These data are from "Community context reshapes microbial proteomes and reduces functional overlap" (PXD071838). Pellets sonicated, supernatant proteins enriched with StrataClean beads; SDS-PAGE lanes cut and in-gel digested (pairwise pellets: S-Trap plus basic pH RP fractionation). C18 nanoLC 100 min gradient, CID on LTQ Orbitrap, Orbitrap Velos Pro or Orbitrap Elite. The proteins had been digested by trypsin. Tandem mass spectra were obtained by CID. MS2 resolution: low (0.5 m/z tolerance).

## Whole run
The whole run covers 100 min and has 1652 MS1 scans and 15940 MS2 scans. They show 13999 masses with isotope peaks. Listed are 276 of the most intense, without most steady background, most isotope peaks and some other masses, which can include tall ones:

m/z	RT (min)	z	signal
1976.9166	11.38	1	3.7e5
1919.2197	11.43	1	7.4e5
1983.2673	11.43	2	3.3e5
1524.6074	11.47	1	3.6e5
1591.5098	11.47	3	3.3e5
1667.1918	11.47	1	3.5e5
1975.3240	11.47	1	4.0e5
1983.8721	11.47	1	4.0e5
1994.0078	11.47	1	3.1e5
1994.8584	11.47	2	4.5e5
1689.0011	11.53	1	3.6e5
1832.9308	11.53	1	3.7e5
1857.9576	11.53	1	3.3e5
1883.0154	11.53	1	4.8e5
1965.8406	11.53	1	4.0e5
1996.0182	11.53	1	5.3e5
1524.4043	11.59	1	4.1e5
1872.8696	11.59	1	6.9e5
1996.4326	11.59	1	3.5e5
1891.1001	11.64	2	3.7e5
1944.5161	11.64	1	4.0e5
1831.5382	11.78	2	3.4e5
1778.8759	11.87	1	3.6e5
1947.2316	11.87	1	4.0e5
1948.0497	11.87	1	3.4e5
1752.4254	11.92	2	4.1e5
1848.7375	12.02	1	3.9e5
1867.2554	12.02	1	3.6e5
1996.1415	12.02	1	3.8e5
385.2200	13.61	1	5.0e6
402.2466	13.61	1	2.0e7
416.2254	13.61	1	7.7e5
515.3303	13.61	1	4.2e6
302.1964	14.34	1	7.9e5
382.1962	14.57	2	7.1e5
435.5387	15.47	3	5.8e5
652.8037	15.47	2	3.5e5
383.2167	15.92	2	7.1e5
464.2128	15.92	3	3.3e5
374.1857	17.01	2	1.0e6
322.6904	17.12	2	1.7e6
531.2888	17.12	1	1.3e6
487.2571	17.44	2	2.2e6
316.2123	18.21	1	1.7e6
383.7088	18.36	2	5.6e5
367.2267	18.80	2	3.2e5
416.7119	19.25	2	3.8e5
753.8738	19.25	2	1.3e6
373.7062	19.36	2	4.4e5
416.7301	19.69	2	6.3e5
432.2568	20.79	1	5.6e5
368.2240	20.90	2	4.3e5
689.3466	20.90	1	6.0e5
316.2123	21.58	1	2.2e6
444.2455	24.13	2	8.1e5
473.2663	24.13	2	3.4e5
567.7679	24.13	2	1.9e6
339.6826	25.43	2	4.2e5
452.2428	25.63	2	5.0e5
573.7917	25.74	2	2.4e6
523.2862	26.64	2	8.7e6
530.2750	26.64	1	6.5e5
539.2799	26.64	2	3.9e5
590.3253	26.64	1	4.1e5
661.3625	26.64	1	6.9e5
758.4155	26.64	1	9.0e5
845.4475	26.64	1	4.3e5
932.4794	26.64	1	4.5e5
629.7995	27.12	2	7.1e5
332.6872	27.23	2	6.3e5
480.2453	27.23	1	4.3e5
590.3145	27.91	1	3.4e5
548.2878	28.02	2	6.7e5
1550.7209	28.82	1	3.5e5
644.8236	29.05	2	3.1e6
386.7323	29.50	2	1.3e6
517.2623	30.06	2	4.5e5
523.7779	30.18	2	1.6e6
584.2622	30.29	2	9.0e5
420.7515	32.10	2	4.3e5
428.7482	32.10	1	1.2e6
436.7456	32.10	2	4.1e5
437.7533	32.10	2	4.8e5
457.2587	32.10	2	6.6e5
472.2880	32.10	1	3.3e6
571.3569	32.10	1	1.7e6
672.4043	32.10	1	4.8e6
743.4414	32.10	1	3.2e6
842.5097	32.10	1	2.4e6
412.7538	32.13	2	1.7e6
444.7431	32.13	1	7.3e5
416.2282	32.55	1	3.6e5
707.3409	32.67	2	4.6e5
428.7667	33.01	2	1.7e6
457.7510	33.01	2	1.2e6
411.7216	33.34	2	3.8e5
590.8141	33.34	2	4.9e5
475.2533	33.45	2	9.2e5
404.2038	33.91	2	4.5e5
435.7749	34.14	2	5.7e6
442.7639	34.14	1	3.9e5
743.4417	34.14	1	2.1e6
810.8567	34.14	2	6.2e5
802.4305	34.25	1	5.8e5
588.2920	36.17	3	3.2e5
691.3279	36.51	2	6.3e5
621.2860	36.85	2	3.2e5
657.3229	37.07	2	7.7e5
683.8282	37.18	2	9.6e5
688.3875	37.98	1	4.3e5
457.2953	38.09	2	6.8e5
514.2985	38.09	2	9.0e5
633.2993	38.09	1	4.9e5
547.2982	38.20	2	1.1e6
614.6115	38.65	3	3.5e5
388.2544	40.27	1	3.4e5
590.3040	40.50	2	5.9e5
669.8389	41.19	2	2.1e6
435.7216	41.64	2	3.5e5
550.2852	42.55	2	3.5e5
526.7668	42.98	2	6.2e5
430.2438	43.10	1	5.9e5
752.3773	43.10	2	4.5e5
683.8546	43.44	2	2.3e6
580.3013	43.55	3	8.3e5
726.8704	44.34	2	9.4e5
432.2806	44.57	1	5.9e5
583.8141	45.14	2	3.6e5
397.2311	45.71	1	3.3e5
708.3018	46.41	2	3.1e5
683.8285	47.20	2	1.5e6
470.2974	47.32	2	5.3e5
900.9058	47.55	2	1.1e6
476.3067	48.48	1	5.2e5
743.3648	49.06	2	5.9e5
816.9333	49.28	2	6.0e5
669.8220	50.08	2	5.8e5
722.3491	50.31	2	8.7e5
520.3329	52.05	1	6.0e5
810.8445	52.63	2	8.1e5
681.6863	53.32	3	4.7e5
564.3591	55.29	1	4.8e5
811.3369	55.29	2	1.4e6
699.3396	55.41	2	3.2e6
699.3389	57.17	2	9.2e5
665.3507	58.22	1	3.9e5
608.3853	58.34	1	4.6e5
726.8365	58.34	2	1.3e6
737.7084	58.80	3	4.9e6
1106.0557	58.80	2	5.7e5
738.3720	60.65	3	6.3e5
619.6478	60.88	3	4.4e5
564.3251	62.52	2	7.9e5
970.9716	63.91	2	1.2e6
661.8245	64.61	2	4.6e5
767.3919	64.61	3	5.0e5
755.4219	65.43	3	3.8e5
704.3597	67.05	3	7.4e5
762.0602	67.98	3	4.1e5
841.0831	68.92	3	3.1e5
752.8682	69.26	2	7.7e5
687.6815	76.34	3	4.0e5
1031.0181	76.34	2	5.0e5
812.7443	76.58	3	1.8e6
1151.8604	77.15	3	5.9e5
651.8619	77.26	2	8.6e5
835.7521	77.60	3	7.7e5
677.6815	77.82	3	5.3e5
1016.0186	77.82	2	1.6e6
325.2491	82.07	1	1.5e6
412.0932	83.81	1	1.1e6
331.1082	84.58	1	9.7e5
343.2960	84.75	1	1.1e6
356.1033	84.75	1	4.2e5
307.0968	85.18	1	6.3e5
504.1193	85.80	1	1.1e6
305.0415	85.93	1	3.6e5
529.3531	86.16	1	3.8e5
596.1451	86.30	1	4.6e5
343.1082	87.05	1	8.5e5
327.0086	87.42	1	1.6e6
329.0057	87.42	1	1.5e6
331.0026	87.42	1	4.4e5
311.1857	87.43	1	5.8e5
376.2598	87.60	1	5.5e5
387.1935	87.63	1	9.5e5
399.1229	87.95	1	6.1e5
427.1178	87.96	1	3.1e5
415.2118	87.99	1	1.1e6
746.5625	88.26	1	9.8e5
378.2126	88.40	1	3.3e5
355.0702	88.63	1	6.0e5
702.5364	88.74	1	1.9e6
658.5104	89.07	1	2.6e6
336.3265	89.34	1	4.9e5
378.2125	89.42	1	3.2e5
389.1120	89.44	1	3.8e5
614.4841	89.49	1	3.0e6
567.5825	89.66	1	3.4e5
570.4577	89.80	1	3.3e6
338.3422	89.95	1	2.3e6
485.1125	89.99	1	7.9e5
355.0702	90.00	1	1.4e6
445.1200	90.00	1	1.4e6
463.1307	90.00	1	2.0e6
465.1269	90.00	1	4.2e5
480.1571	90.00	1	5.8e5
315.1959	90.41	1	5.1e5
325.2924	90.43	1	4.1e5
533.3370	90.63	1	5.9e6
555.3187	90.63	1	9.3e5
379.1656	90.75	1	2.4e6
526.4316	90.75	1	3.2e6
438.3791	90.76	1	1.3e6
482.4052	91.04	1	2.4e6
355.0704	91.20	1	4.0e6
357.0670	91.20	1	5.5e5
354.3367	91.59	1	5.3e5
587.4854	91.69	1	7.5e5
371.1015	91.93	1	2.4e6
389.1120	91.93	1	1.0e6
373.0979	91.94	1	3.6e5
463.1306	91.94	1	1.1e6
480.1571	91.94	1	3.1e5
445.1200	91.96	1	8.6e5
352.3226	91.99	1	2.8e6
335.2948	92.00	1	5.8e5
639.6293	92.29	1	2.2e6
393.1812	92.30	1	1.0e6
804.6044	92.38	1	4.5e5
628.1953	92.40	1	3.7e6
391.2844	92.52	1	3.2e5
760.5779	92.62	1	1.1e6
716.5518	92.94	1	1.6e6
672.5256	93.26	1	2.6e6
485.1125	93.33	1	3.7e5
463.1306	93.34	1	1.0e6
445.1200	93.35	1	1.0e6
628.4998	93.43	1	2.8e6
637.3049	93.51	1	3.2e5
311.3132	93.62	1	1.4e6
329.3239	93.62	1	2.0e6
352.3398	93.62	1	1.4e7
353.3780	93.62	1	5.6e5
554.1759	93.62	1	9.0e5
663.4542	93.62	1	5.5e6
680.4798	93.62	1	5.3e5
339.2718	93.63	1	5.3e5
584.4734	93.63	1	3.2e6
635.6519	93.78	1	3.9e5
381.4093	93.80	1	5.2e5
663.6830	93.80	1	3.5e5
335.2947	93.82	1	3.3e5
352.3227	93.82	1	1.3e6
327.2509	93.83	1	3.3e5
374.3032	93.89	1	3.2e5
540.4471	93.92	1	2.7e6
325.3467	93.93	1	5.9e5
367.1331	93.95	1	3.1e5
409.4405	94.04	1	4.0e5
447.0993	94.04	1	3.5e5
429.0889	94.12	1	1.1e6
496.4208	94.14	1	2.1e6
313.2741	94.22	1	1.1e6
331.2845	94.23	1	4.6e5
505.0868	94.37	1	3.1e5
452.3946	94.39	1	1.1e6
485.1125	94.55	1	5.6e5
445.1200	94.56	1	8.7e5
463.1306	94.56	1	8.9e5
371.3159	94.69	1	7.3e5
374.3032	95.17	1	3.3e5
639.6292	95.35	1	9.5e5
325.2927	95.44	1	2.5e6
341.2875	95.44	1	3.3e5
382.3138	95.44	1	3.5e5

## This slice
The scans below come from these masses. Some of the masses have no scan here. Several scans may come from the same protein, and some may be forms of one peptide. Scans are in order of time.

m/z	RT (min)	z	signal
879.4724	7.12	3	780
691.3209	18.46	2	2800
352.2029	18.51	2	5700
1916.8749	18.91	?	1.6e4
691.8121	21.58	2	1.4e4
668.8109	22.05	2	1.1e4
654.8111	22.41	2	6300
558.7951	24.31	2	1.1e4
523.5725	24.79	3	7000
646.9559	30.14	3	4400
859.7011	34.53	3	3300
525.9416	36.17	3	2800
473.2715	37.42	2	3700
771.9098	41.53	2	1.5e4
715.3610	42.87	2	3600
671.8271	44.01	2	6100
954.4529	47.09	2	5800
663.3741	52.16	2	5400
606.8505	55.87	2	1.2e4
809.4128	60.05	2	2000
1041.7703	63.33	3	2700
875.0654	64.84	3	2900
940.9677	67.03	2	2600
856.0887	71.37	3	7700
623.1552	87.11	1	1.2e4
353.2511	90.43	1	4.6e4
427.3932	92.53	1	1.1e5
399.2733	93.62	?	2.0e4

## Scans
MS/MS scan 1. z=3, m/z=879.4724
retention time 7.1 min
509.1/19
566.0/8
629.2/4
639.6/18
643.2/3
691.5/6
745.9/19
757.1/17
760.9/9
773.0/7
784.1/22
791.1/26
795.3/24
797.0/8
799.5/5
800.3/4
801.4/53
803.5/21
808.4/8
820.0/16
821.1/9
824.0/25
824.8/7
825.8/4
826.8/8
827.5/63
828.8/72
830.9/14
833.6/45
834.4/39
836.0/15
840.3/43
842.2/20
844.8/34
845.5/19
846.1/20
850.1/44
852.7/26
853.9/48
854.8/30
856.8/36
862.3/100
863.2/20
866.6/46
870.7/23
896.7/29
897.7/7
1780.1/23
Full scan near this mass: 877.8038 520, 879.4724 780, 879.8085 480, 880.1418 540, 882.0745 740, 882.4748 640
ID: unassigned

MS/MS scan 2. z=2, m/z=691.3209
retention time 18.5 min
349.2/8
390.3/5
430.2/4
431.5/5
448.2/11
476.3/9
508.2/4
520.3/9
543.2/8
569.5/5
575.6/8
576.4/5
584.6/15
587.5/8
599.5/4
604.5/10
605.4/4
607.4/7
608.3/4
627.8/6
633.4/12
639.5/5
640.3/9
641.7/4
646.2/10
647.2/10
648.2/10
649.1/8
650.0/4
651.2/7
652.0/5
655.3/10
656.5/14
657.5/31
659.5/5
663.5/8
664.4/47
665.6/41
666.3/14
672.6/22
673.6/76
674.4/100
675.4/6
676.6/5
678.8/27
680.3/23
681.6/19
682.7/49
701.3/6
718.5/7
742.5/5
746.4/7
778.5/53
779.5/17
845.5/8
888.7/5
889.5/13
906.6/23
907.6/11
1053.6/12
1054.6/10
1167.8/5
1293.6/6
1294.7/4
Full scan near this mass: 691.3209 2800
ID: VDNFQNGSGNTTK
Confidence: 0.99
Other contenders: nothing close
Assignments:
- y3, 349.2
- y5, 520.3
- y6, 607.4
- y7, 664.4
- y8, 778.5
- y9, 906.6
- y10, 1053.6
- y11, 1167.8
- y11²⁺, 584.6
- b4, 476.3
- b5, 604.5
- b6, 718.5
- y9-NH3, 889.5
- b5-NH3, 587.5
- b6-NH3, 701.3
- b8-NH3, 845.5
- a4, 448.2
- prec-H2O²⁺, 682.7
- b5+i, 605.4
- y8+i, 779.5
- y9+i, 907.6
- y10+i, 1054.6

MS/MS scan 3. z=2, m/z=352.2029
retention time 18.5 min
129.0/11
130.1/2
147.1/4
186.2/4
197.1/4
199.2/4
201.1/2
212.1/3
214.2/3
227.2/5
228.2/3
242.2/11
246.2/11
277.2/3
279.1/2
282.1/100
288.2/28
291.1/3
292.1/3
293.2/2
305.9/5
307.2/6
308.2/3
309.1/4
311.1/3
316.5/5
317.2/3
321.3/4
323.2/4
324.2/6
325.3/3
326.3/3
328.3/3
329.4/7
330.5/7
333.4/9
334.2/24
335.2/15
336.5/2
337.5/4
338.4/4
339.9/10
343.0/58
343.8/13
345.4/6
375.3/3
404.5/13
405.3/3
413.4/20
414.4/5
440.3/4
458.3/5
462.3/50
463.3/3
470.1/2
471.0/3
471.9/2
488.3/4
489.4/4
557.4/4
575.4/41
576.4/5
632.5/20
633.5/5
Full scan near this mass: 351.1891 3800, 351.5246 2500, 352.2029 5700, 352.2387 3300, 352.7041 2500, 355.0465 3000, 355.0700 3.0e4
ID: AGLSEVK
Confidence: 0.99
Other contenders: nothing close
Assignments:
- y1, 147.1
- y2, 246.2
- y3, 375.3
- y4, 462.3
- y5, 575.4
- y5²⁺, 288.2
- y6, 632.5
- b2, 129.0
- b3, 242.2
- b5, 458.3
- b5-H2O, 440.3
- a3, 214.2
- prec-H2O²⁺, 343.0
- y4+i, 463.3
- y5+i, 576.4
- y6+i, 633.5

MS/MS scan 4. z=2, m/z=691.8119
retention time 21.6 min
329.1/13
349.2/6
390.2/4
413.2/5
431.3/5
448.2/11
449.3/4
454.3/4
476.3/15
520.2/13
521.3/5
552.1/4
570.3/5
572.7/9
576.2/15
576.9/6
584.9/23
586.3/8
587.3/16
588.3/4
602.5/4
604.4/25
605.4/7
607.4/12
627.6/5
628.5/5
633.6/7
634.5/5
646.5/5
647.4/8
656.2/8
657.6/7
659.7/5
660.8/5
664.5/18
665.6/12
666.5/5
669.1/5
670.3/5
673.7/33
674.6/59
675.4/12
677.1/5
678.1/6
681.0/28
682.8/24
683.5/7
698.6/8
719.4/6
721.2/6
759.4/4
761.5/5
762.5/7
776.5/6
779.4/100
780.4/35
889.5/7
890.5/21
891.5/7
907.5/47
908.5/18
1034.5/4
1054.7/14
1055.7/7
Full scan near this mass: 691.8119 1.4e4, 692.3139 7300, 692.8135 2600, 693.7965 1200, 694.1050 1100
Relative to scan 2, this peptide measures about 0.98 Da heavier. Shared peaks include that scan's b4, b5, y3, y6, y7 and y11²⁺.
ID: VDNFQN[Deamidated]GSGNTTK
Confidence: 0.98
Other contenders: nothing close
Assignments:
- y3, 349.2
- y6, 607.4
- y7, 664.5
- y8, 779.4
- y8²⁺, 390.2
- y9, 907.5
- y9²⁺, 454.3
- y10, 1054.7
- y11²⁺, 584.9
- b3, 329.1
- b4, 476.3
- b5, 604.4
- b6, 719.4
- b7, 776.5
- b10, 1034.5
- y7-NH3, 647.4
- y8-H2O, 761.5
- y8-NH3, 762.5
- y9-H2O, 889.5
- y9-NH3, 890.5
- b5-H2O, 586.3
- b5-NH3, 587.3
- b7-NH3, 759.4
- a4, 448.2
- prec-H2O²⁺, 682.8
- b5-NH3+i, 588.3
- b5+i, 605.4
- y8+i, 780.4
- y9-NH3+i, 891.5
- y9+i, 908.5
- y10+i, 1055.7

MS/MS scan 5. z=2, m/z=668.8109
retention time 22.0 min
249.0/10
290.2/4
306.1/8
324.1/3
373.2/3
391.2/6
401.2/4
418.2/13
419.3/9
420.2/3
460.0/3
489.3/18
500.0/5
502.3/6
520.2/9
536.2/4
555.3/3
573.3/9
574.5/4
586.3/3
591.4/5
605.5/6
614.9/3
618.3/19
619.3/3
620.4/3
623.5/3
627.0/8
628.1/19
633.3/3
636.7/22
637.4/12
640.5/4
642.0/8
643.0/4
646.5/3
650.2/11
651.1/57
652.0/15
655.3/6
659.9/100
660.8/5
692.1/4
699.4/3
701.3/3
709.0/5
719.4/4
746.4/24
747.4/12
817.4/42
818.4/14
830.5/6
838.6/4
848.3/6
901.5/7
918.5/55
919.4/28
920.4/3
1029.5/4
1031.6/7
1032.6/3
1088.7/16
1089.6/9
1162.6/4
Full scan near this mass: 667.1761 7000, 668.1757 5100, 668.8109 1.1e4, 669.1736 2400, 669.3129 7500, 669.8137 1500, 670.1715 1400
ID: M[Oxidation]TGLTAQEAQDR
Confidence: 0.99
Other contenders: nothing close
Assignments:
- y2, 290.2
- y3, 418.2
- y4, 489.3
- y5, 618.3
- y6, 746.4
- y7, 817.4
- y8, 918.5
- y9, 1031.6
- y10, 1088.7
- b2, 249.0
- b3, 306.1
- b5, 520.2
- b6, 591.4
- b7, 719.4
- b8, 848.3
- b11, 1162.6
- b5-H2O, 502.3
- b6-H2O, 573.3
- b7-H2O, 701.3
- b8-H2O, 830.5
- b10-H2O, 1029.5
- a4, 391.2
- prec-H2O²⁺, 659.9
- b6-H2O+i, 574.5
- y5+i, 619.3
- y6+i, 747.4
- y7+i, 818.4
- y9+i, 1032.6
- y10+i, 1089.6

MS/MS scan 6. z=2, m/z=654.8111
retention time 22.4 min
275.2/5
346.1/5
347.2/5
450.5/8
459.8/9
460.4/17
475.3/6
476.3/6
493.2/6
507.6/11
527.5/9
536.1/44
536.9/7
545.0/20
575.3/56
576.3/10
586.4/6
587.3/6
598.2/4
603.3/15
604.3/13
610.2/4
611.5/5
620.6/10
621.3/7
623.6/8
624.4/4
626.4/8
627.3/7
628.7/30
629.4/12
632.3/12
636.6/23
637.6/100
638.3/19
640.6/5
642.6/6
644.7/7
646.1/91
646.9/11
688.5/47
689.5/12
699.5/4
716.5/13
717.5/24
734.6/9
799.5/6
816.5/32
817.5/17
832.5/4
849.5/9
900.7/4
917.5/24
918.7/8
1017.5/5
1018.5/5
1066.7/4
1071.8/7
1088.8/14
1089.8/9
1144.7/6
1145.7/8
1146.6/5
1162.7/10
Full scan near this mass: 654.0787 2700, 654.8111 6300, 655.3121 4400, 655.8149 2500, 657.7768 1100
ID: GYGNTQIDNAQK
Confidence: 0.99
Other contenders: nothing close
Assignments:
- y2, 275.2
- y3, 346.1
- y4, 460.4
- y5, 575.3
- y6, 688.5
- y7, 816.5
- y8, 917.5
- y10, 1088.8
- y10²⁺, 545.0
- y11²⁺, 626.4
- b5, 493.2
- b7, 734.6
- b8, 849.5
- b11, 1162.7
- y7-NH3, 799.5
- y8-NH3, 900.7
- y8-H2O²⁺, 450.5
- y9-H2O²⁺, 507.6
- y10-NH3, 1071.8
- y10-H2O²⁺, 536.1
- b5-H2O, 475.3
- b6-H2O, 603.3
- b7-H2O, 716.5
- b7-NH3, 717.5
- b8-NH3, 832.5
- b10-NH3, 1017.5
- b11-H2O, 1144.7
- b11-NH3, 1145.7
- prec-H2O²⁺, 646.1
- y5+i, 576.3
- y6+i, 689.5
- y7+i, 817.5
- y8+i, 918.7
- y10+i, 1089.8
- b11-NH3+i, 1146.6

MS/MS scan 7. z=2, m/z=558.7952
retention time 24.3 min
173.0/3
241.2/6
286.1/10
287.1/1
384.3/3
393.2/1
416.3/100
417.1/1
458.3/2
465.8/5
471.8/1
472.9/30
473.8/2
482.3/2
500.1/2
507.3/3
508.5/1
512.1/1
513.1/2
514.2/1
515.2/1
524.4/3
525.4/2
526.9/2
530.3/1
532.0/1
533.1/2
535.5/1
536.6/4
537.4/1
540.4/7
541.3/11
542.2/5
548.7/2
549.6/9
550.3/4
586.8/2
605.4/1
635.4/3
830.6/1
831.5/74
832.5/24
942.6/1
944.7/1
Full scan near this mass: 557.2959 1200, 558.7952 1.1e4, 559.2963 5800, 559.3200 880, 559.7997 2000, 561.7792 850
ID: TAIPVQNAM[Oxidation]R
Confidence: 0.99
Other contenders: nothing close
Assignments:
- y4, 507.3
- y5, 635.4
- y7, 831.5
- y7²⁺, 416.3
- y8²⁺, 472.9
- b2, 173.0
- b3, 286.1
- prec-H2O²⁺, 549.6
- y7+i, 832.5

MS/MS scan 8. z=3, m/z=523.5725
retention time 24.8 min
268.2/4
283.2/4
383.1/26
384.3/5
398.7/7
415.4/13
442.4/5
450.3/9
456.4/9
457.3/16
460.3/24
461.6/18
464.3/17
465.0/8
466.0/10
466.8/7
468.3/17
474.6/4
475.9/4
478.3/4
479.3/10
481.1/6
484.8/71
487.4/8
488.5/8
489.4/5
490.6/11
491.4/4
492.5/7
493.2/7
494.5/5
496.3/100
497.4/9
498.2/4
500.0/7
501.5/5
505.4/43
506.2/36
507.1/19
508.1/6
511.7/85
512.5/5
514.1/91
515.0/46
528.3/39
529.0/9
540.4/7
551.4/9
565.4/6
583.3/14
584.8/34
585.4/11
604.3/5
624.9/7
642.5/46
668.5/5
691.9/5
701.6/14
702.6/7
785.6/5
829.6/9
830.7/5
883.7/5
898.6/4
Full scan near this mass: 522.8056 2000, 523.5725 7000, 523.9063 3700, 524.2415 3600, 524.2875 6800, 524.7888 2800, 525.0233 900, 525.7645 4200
ID: EGVDLSGDKM[Oxidation]AM[Oxidation]QR
Confidence: 0.99
Other contenders: nothing close
Assignments:
- y3, 450.3
- y7²⁺, 456.4
- y8²⁺, 484.8
- y9²⁺, 528.3
- y10²⁺, 584.8
- y11²⁺, 642.5
- y12²⁺, 691.9
- y12³⁺, 461.6
- b5, 514.1
- b3-H2O, 268.2
- b4-H2O, 383.1
- b5-H2O, 496.3
- b6-H2O, 583.3
- b11-H2O²⁺, 551.4
- b4-H2O+i, 384.3
- b5-H2O+i, 497.4

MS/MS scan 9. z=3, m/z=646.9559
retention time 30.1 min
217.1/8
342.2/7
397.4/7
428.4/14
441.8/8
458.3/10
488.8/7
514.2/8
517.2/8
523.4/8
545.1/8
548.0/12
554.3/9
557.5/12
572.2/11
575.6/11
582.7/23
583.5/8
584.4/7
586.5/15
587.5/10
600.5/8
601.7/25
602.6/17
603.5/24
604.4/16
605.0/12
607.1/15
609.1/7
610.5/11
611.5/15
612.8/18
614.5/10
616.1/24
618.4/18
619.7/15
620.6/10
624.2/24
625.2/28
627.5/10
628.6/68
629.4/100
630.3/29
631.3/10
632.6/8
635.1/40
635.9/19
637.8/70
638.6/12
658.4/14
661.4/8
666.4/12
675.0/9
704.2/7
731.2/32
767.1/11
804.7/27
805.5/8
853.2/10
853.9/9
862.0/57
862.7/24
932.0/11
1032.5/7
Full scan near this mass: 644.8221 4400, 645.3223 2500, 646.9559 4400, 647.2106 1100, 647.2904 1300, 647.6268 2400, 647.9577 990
ID: SEDFEENKDNSSEPLAK
Confidence: 0.99
Other contenders: nothing close
Assignments:
- y4, 428.4
- y5, 557.5
- y10²⁺, 545.1
- y11²⁺, 601.7
- y12²⁺, 666.4
- y15²⁺, 862.0
- b2, 217.1
- b9²⁺, 548.0
- b10²⁺, 605.0
- y7 or y13²⁺, 731.2
- b14²⁺ or y14²⁺, 804.7

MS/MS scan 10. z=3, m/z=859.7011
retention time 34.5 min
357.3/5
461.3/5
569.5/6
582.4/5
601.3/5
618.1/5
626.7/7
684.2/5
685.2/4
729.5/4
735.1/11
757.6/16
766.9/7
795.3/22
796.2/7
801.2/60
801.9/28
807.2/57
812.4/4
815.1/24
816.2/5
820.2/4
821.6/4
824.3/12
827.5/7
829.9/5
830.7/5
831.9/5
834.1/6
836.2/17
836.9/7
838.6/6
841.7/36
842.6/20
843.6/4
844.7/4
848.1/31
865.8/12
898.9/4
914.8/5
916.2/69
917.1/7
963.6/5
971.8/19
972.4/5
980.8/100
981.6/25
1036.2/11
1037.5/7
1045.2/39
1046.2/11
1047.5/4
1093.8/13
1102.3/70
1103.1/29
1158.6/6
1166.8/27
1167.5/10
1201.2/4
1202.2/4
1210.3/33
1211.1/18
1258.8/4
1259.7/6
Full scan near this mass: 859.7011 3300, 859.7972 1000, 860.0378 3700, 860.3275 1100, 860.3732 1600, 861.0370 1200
ID: ASSENEETTDFDNTDSKTESLEK
Confidence: 0.99
Other contenders: nothing close
Assignments:
- y7, 834.1
- y9, 1036.2
- y13²⁺, 757.6
- y14²⁺, 815.1
- y15²⁺, 865.8
- y16²⁺, 916.2
- y17²⁺, 980.8
- y18²⁺, 1045.2
- y19²⁺, 1102.3
- y19³⁺, 735.1
- y20²⁺, 1166.8
- y21²⁺, 1210.3
- y21³⁺, 807.2
- y22³⁺, 836.2
- b6, 618.1
- b8, 848.1
- y17-NH3²⁺ or y17-H2O²⁺, 971.8

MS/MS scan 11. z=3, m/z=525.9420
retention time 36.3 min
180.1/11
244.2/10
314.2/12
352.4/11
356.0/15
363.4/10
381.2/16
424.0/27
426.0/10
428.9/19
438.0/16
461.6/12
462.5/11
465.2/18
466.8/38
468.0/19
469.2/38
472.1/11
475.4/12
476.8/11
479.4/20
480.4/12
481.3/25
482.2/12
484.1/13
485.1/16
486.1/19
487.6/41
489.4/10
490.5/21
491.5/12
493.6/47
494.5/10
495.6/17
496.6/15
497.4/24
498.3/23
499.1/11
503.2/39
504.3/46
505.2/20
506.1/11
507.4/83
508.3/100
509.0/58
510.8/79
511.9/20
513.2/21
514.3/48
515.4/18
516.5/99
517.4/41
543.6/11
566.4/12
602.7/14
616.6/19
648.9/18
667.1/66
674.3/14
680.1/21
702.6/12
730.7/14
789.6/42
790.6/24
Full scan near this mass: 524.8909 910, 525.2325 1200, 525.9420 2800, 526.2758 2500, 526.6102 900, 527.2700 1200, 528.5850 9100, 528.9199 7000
ID: DKELTDEEIDKIK
Confidence: 0.99
Other contenders: nothing close
Assignments:
- y4, 503.2
- y5, 616.6
- y7²⁺, 438.0
- y8²⁺, 495.6
- y10²⁺, 602.7
- y11²⁺, 667.1
- y12³⁺, 487.6
- b2, 244.2

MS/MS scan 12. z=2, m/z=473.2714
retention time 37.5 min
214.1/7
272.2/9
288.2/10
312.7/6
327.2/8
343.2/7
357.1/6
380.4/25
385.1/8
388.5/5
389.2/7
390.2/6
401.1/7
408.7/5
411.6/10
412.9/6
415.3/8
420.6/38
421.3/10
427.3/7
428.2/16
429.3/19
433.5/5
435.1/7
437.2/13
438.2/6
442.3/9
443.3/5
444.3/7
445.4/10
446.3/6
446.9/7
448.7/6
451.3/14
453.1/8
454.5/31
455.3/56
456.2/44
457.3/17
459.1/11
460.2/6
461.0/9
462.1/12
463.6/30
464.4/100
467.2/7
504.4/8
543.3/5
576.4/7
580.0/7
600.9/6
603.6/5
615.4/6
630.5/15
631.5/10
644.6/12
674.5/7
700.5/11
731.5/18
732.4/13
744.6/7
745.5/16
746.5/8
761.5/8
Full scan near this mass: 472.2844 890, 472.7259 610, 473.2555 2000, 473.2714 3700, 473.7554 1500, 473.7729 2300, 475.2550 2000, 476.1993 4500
ID: LASALSDIR
Confidence: 0.98
Other contenders: nothing close
Assignments:
- y2, 288.2
- y7, 761.5
- b3, 272.2
- b4, 343.2
- b6, 543.3
- y3-H2O, 385.1
- prec-H2O²⁺, 464.4

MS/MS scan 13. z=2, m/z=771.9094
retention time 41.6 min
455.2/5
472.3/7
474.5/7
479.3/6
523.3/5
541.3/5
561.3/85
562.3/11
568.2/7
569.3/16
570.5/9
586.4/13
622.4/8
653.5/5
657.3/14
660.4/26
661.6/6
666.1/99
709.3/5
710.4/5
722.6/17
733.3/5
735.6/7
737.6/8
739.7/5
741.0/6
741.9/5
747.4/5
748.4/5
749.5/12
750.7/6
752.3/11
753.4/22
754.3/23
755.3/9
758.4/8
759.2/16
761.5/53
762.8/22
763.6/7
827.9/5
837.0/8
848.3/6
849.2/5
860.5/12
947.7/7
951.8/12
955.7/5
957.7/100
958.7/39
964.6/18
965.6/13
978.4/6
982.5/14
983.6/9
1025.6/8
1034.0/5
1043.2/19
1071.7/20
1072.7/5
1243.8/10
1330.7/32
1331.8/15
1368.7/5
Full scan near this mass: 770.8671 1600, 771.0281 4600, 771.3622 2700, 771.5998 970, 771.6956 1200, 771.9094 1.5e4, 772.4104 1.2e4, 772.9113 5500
ID: VISGDNPVTVSEVAR
Confidence: 0.99
Other contenders: nothing close
Assignments:
- y4, 474.5
- y5, 561.3
- y6, 660.4
- y7, 761.5
- y8, 860.5
- y9, 957.7
- y9²⁺, 479.3
- y10, 1071.7
- y12, 1243.8
- y12²⁺, 622.4
- y13, 1330.7
- y13²⁺, 666.1
- y14²⁺, 722.6
- b5, 472.3
- b6, 586.4
- b10, 982.5
- b14, 1368.7
- b6-NH3, 569.3
- b10-H2O, 964.6
- y5+i, 562.3
- y6+i, 661.6
- y9+i, 958.7
- b10-H2O+i, 965.6
- b10+i, 983.6
- y10+i, 1072.7
- y13+i, 1331.8

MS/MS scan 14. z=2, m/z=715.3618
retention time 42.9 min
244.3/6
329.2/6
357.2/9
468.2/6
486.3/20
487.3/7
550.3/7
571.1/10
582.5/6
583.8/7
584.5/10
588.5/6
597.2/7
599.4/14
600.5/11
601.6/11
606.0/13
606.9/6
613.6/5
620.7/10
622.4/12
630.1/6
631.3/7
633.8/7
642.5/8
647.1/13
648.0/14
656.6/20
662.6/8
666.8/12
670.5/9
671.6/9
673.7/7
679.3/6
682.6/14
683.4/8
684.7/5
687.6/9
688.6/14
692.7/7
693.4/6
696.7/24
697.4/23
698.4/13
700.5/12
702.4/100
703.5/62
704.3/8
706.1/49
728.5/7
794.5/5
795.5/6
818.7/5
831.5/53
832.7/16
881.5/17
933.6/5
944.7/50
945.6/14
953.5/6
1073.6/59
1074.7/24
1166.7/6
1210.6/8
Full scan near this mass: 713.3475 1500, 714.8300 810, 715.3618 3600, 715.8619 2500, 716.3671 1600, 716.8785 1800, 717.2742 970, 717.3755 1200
ID: DAGIELEPQGSSVK
Confidence: 0.99
Other contenders: nothing close
Assignments:
- y7, 702.4
- y8, 831.5
- y9, 944.7
- y10, 1073.6
- y12²⁺, 622.4
- b4, 357.2
- b5, 486.3
- b6, 599.4
- b7, 728.5
- b9, 953.5
- b5-H2O, 468.2
- b12-H2O, 1166.7
- a4, 329.2
- prec-H2O²⁺, 706.1
- b5+i, 487.3
- y8+i, 832.7
- y9+i, 945.6
- y10+i, 1074.7

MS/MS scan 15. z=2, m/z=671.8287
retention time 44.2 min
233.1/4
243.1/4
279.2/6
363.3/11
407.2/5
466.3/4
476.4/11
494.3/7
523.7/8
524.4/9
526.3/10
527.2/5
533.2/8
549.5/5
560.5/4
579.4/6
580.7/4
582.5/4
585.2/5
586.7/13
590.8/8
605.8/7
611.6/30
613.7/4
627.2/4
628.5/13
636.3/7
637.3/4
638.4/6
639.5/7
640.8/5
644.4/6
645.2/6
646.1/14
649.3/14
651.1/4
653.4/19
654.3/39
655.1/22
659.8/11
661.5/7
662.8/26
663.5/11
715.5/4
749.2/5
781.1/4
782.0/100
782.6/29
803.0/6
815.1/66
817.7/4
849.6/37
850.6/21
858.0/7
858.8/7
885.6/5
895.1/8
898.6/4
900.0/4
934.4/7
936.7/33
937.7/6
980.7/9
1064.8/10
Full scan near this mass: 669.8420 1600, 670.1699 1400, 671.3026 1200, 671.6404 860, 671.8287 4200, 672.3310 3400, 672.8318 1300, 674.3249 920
ID: YDQSPLLYSEK
Confidence: 0.99
Other contenders: nothing close
Assignments:
- y3, 363.3
- y4, 526.3
- y5, 639.5
- y7, 849.6
- y8, 936.7
- y9, 1064.8
- y9²⁺, 533.2
- y10²⁺, 590.8
- b2, 279.2
- b3, 407.2
- b4, 494.3
- b7, 817.7
- b8, 980.7
- b4-H2O, 476.4
- a4, 466.3
- prec-H2O²⁺, 662.8
- y7+i, 850.6
- y8+i, 937.7

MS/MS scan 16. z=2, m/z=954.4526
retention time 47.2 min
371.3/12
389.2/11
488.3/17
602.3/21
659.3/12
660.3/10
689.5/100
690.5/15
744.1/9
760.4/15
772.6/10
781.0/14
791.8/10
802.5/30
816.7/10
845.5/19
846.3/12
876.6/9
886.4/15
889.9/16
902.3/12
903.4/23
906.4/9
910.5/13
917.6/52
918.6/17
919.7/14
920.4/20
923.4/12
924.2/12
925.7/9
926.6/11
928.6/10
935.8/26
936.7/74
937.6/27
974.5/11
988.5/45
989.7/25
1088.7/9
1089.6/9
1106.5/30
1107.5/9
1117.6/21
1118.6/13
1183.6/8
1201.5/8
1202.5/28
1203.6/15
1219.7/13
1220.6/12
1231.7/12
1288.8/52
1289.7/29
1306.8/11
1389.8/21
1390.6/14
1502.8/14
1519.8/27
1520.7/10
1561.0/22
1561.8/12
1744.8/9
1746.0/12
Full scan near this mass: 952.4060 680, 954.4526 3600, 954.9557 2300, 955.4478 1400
ID: AFEGNTGNEADISNVEIK
Confidence: 0.99
Other contenders: nothing close
Assignments:
- y3, 389.2
- y4, 488.3
- y6, 689.5
- y7, 802.5
- y8, 917.6
- y9, 988.5
- y10, 1117.6
- y11, 1231.7
- y12, 1288.8
- y13, 1389.8
- y15, 1561.0
- y15²⁺, 781.0
- y16²⁺, 845.5
- b9, 920.4
- b11, 1106.5
- b12, 1219.7
- b13, 1306.8
- b15, 1519.8
- y3-H2O, 371.3
- b7-H2O, 659.3
- b9-H2O, 902.3
- b9-NH3, 903.4
- b10-NH3, 974.5
- b12-H2O, 1201.5
- b12-NH3, 1202.5
- b15-NH3, 1502.8
- b17-NH3, 1744.8
- y5 or b6-H2O, 602.3
- y6+i, 690.5
- y8+i, 918.6
- b11+i, 1107.5
- y10+i, 1118.6
- b12-NH3+i, 1203.6
- b12+i, 1220.6
- y12+i, 1289.7
- y13+i, 1390.6
- b15+i, 1520.7
- y15+i, 1561.8
- b17-NH3+i, 1746.0

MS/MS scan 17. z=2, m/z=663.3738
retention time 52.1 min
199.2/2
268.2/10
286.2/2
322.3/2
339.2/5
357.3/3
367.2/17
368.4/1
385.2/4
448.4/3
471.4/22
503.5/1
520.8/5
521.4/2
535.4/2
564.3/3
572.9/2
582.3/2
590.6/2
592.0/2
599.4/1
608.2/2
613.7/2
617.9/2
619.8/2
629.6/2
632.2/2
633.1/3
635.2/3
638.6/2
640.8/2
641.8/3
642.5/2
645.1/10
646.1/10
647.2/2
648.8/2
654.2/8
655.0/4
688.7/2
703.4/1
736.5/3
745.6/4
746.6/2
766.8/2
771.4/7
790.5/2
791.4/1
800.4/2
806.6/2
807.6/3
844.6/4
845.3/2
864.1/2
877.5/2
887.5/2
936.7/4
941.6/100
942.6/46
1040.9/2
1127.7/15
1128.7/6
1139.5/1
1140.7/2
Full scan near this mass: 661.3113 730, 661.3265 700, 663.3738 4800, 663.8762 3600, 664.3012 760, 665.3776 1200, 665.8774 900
ID: VVSVPVGDEVLGR
Confidence: 0.99
Other contenders: nothing close
Assignments:
- y7, 745.6
- y8, 844.6
- y9, 941.6
- y9²⁺, 471.4
- y10²⁺, 520.8
- y11, 1127.7
- b4, 385.2
- b3-H2O, 268.2
- b4-H2O, 367.2
- a4, 357.3
- prec-H2O²⁺, 654.2
- b4-H2O+i, 368.4
- y7+i, 746.6
- y9+i, 942.6
- y11+i, 1128.7

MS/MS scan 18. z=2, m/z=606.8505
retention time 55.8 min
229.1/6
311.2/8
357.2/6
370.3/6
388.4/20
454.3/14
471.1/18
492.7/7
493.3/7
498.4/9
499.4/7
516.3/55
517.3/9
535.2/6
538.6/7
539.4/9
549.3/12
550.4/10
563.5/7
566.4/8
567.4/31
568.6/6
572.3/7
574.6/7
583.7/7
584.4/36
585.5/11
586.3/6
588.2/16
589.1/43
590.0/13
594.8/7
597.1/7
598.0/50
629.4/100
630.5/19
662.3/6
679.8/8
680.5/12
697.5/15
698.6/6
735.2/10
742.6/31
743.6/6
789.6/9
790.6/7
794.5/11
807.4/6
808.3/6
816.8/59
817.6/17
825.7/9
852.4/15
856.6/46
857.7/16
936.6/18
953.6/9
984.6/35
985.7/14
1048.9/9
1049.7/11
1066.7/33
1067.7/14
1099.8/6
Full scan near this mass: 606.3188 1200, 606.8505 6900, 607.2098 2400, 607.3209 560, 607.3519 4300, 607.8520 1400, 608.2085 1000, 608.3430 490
ID: IDGANILQQIK
Confidence: 0.99
Other contenders: nothing close
Assignments:
- y3, 388.4
- y4, 516.3
- y5, 629.4
- y6, 742.6
- y7, 856.6
- y9, 984.6
- b2, 229.1
- b4, 357.2
- b6, 584.4
- b7, 697.5
- b8, 825.7
- b9, 953.6
- b10, 1066.7
- y3-H2O, 370.3
- y4-H2O, 498.4
- b5-NH3, 454.3
- b6-H2O, 566.4
- b6-NH3, 567.4
- b7-NH3, 680.5
- b8-H2O, 807.4
- b9-NH3, 936.6
- b10-NH3, 1049.7
- prec-H2O²⁺, 598.0
- y4+i, 517.3
- b6+i, 585.5
- y5+i, 630.5
- b7+i, 698.6
- y6+i, 743.6
- y7+i, 857.7
- y9+i, 985.7
- b10+i, 1067.7

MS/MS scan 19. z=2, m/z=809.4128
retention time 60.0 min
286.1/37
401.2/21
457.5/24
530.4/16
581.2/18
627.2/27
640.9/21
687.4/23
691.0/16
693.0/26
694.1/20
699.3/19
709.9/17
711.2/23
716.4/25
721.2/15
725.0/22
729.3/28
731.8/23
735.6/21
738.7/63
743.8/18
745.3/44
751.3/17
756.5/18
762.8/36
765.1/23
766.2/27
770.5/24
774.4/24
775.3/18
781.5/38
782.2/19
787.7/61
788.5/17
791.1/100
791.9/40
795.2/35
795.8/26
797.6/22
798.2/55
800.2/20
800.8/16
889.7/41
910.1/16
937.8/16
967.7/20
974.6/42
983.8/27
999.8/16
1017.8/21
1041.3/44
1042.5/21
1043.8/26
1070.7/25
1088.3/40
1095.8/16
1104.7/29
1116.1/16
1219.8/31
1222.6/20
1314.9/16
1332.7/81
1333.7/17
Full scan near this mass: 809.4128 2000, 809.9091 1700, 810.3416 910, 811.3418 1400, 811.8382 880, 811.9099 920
ID: VWIDSQTEEEIIR
Confidence: 0.85
Other contenders: nothing close
Assignments:
- y3, 401.2
- y4, 530.4
- y7, 889.7
- y8, 1017.8
- y9, 1104.7
- y10, 1219.8
- y11, 1332.7
- b2, 286.1
- b6, 729.3
- y6-H2O, 770.5
- y11+i, 1333.7

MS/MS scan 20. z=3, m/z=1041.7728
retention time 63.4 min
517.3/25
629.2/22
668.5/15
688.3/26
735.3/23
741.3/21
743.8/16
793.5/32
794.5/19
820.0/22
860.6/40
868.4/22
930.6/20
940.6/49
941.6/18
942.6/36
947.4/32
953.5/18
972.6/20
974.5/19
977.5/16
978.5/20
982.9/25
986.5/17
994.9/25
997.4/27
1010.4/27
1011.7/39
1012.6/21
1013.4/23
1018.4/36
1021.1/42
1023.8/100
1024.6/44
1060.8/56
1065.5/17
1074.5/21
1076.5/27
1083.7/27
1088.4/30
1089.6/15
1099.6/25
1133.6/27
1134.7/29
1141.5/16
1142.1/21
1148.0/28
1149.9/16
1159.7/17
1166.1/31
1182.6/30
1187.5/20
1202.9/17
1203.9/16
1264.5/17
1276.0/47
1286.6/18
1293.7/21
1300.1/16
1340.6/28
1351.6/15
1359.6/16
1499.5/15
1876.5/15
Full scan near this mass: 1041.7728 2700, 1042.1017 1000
ID: EKDAEGETSADNEDQM[Oxidation]TDEAFFEELQK with an M+1 precursor
Confidence: 0.85
Other contenders: nothing close
Assignments:
- y4, 517.3
- y6, 793.5
- y7, 940.6
- y8, 1011.7
- y18²⁺, 1088.4
- y20²⁺, 1182.6
- y22²⁺, 1276.0
- b8, 860.6
- b9, 947.4
- b10, 1018.4
- b11, 1133.6
- y16-H2O²⁺, 986.5
- b7-H2O, 741.3
- y6+i, 794.5
- y7+i, 941.6
- y8+i, 1012.6

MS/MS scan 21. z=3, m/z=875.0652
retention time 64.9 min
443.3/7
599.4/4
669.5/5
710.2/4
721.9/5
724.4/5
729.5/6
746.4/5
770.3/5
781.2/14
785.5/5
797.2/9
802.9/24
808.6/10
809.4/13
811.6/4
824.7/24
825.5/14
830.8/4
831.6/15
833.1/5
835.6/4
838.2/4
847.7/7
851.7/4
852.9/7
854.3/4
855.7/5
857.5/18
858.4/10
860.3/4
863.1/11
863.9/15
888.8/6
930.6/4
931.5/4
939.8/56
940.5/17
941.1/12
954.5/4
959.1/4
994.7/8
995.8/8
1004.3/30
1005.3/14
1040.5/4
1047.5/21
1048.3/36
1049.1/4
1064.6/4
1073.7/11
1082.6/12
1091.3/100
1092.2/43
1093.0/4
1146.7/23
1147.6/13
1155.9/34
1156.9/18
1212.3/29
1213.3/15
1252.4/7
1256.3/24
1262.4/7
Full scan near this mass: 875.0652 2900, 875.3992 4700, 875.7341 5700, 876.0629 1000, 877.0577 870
ID: ISLESSETESNQEFDEEILHMR
Confidence: 0.90
Other contenders: nothing close
Assignments:
- y5, 669.5
- y12²⁺, 781.2
- y13²⁺, 824.7
- y14²⁺, 888.8
- y15²⁺, 939.8
- y16²⁺, 1004.3
- y17²⁺, 1047.5
- y19²⁺, 1155.9
- y20²⁺, 1212.3
- y20³⁺, 808.6
- b7, 746.4
- y19-H2O²⁺, 1146.7
- b19²⁺ or y18²⁺, 1091.3

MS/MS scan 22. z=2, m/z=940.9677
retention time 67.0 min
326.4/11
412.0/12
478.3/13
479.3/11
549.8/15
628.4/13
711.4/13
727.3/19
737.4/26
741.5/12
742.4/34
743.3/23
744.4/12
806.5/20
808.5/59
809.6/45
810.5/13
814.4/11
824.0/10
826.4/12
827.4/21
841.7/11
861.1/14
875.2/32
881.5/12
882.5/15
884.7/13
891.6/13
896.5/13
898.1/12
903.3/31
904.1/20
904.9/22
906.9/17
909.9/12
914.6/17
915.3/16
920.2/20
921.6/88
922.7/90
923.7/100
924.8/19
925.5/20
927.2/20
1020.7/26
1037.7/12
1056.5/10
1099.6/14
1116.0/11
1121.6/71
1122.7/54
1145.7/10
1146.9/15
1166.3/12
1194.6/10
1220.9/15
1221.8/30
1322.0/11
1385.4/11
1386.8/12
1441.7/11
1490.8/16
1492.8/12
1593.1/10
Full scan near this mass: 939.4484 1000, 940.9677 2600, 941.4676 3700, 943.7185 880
ID: DTNDNTVTVIASTASPFK
Confidence: 0.99
Other contenders: nothing close
Assignments:
- y4, 478.3
- y7, 737.4
- y8, 808.5
- y9, 921.6
- y10, 1020.7
- y11, 1121.6
- y12, 1220.9
- y13, 1322.0
- b15, 1490.8
- b7-H2O, 742.4
- b10-NH3, 1056.5
- b14-NH3, 1386.8
- y11+i, 1122.7

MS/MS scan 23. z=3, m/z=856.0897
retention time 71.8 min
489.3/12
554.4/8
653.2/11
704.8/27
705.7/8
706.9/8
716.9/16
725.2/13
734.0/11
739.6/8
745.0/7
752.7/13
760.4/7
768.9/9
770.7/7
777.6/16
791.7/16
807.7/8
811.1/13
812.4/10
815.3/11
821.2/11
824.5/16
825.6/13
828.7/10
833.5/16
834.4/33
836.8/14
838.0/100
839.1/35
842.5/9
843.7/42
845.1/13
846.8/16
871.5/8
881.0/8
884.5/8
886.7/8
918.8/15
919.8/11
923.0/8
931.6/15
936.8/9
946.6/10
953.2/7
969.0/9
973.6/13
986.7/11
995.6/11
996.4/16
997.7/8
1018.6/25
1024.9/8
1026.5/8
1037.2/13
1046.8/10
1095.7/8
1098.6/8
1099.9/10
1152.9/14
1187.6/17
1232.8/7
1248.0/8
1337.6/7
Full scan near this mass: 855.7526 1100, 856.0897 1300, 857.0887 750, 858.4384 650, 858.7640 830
ID: unidentified

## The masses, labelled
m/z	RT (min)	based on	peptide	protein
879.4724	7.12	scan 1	unassigned	-
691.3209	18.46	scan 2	VDNFQNGSGNTTK	Dolichyl-phosphate-mannose-protein mannosyltransferase (A0A1M6A3T1)
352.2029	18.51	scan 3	AGLSEVK	tuf
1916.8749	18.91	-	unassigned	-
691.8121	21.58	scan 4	VDNFQN[Deamidated]GSGNTTK	Dolichyl-phosphate-mannose-protein mannosyltransferase (A0A1M6A3T1)
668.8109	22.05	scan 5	M[Oxidation]TGLTAQEAQDR	Cation-transporting ATPase E (A0A1M5YTS2)
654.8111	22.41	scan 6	GYGNTQIDNAQK	Cation-transporting ATPase E (A0A1M5YTS2)
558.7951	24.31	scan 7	TAIPVQNAM[Oxidation]R	dnaK
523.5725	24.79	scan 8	EGVDLSGDKM[Oxidation]AM[Oxidation]QR	dnaK
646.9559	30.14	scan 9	SEDFEENKDNSSEPLAK	Uncharacterized protein (A0A1M5ZJ55)
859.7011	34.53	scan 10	ASSENEETTDFDNTDSKTESLEK	Uncharacterized protein (A0A1M5ZJ55)
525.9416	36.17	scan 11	DKELTDEEIDKIK	dnaK
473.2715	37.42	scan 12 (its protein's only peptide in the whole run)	LASALSDIR	Arginine/lysine/ornithine decarboxylase (A0A1M5UVA0) (rests on one peptide)
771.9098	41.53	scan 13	VISGDNPVTVSEVAR	Cation-transporting ATPase E (A0A1M5YTS2)
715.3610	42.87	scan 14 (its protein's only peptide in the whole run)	DAGIELEPQGSSVK	site-specific DNA-methyltransferase (adenine-specific) (A0A1M6FG13) (rests on one peptide)
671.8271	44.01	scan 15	YDQSPLLYSEK	DNA topoisomerase (A0A1M5PK89)
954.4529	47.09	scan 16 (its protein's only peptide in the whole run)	AFEGNTGNEADISNVEIK	murE (rests on one peptide)
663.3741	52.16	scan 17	VVSVPVGDEVLGR	atpA
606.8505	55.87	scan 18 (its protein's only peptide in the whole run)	IDGANILQQIK	Putative aldouronate transport system permease protein (A0A1M5WBU8) (rests on one peptide)
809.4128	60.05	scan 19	VWIDSQTEEEIIR	DNA topoisomerase (A0A1M5PK89)
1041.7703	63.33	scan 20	EKDAEGETSADNEDQM[Oxidation]TDEAFFEELQK with an M+1 precursor	DNA topoisomerase (A0A1M5PK89)
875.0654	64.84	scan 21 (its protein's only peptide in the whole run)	ISLESSETESNQEFDEEILHMR	rpoA (rests on one peptide)
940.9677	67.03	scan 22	DTNDNTVTVIASTASPFK	Threonine synthase (A0A1M6EI46)
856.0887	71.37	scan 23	unassigned	-
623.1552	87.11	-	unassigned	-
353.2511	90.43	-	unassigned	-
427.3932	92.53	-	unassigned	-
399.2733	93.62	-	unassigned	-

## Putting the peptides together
- Scans 5, 6 and 13: 3 peptides of Cation-transporting ATPase E (SAMN02745229_01682, A0A1M5YTS2, Butyrivibrio fibrisolvens). These scans cover residues 1-12, 16-27 and 464-478 of its 783 residues.
- Scans 7, 8 and 11: 3 peptides of Chaperone protein DnaK (dnaK, A0A1M5Z975, Butyrivibrio fibrisolvens). These scans cover residues 219-232, 287-296 and 554-566 of its 624 residues.
- Scans 9 and 10: 2 peptides of Uncharacterized protein (SAMN02745229_02314, A0A1M5ZJ55, Butyrivibrio fibrisolvens). These scans cover residues 505-527 and 532-548 of its 683 residues.
- Scans 15, 19 and 20: 3 peptides of DNA topoisomerase (SAMN02745229_00016, A0A1M5PK89, Butyrivibrio fibrisolvens). These scans cover residues 136-148, 257-267 and 498-524 of its 708 residues.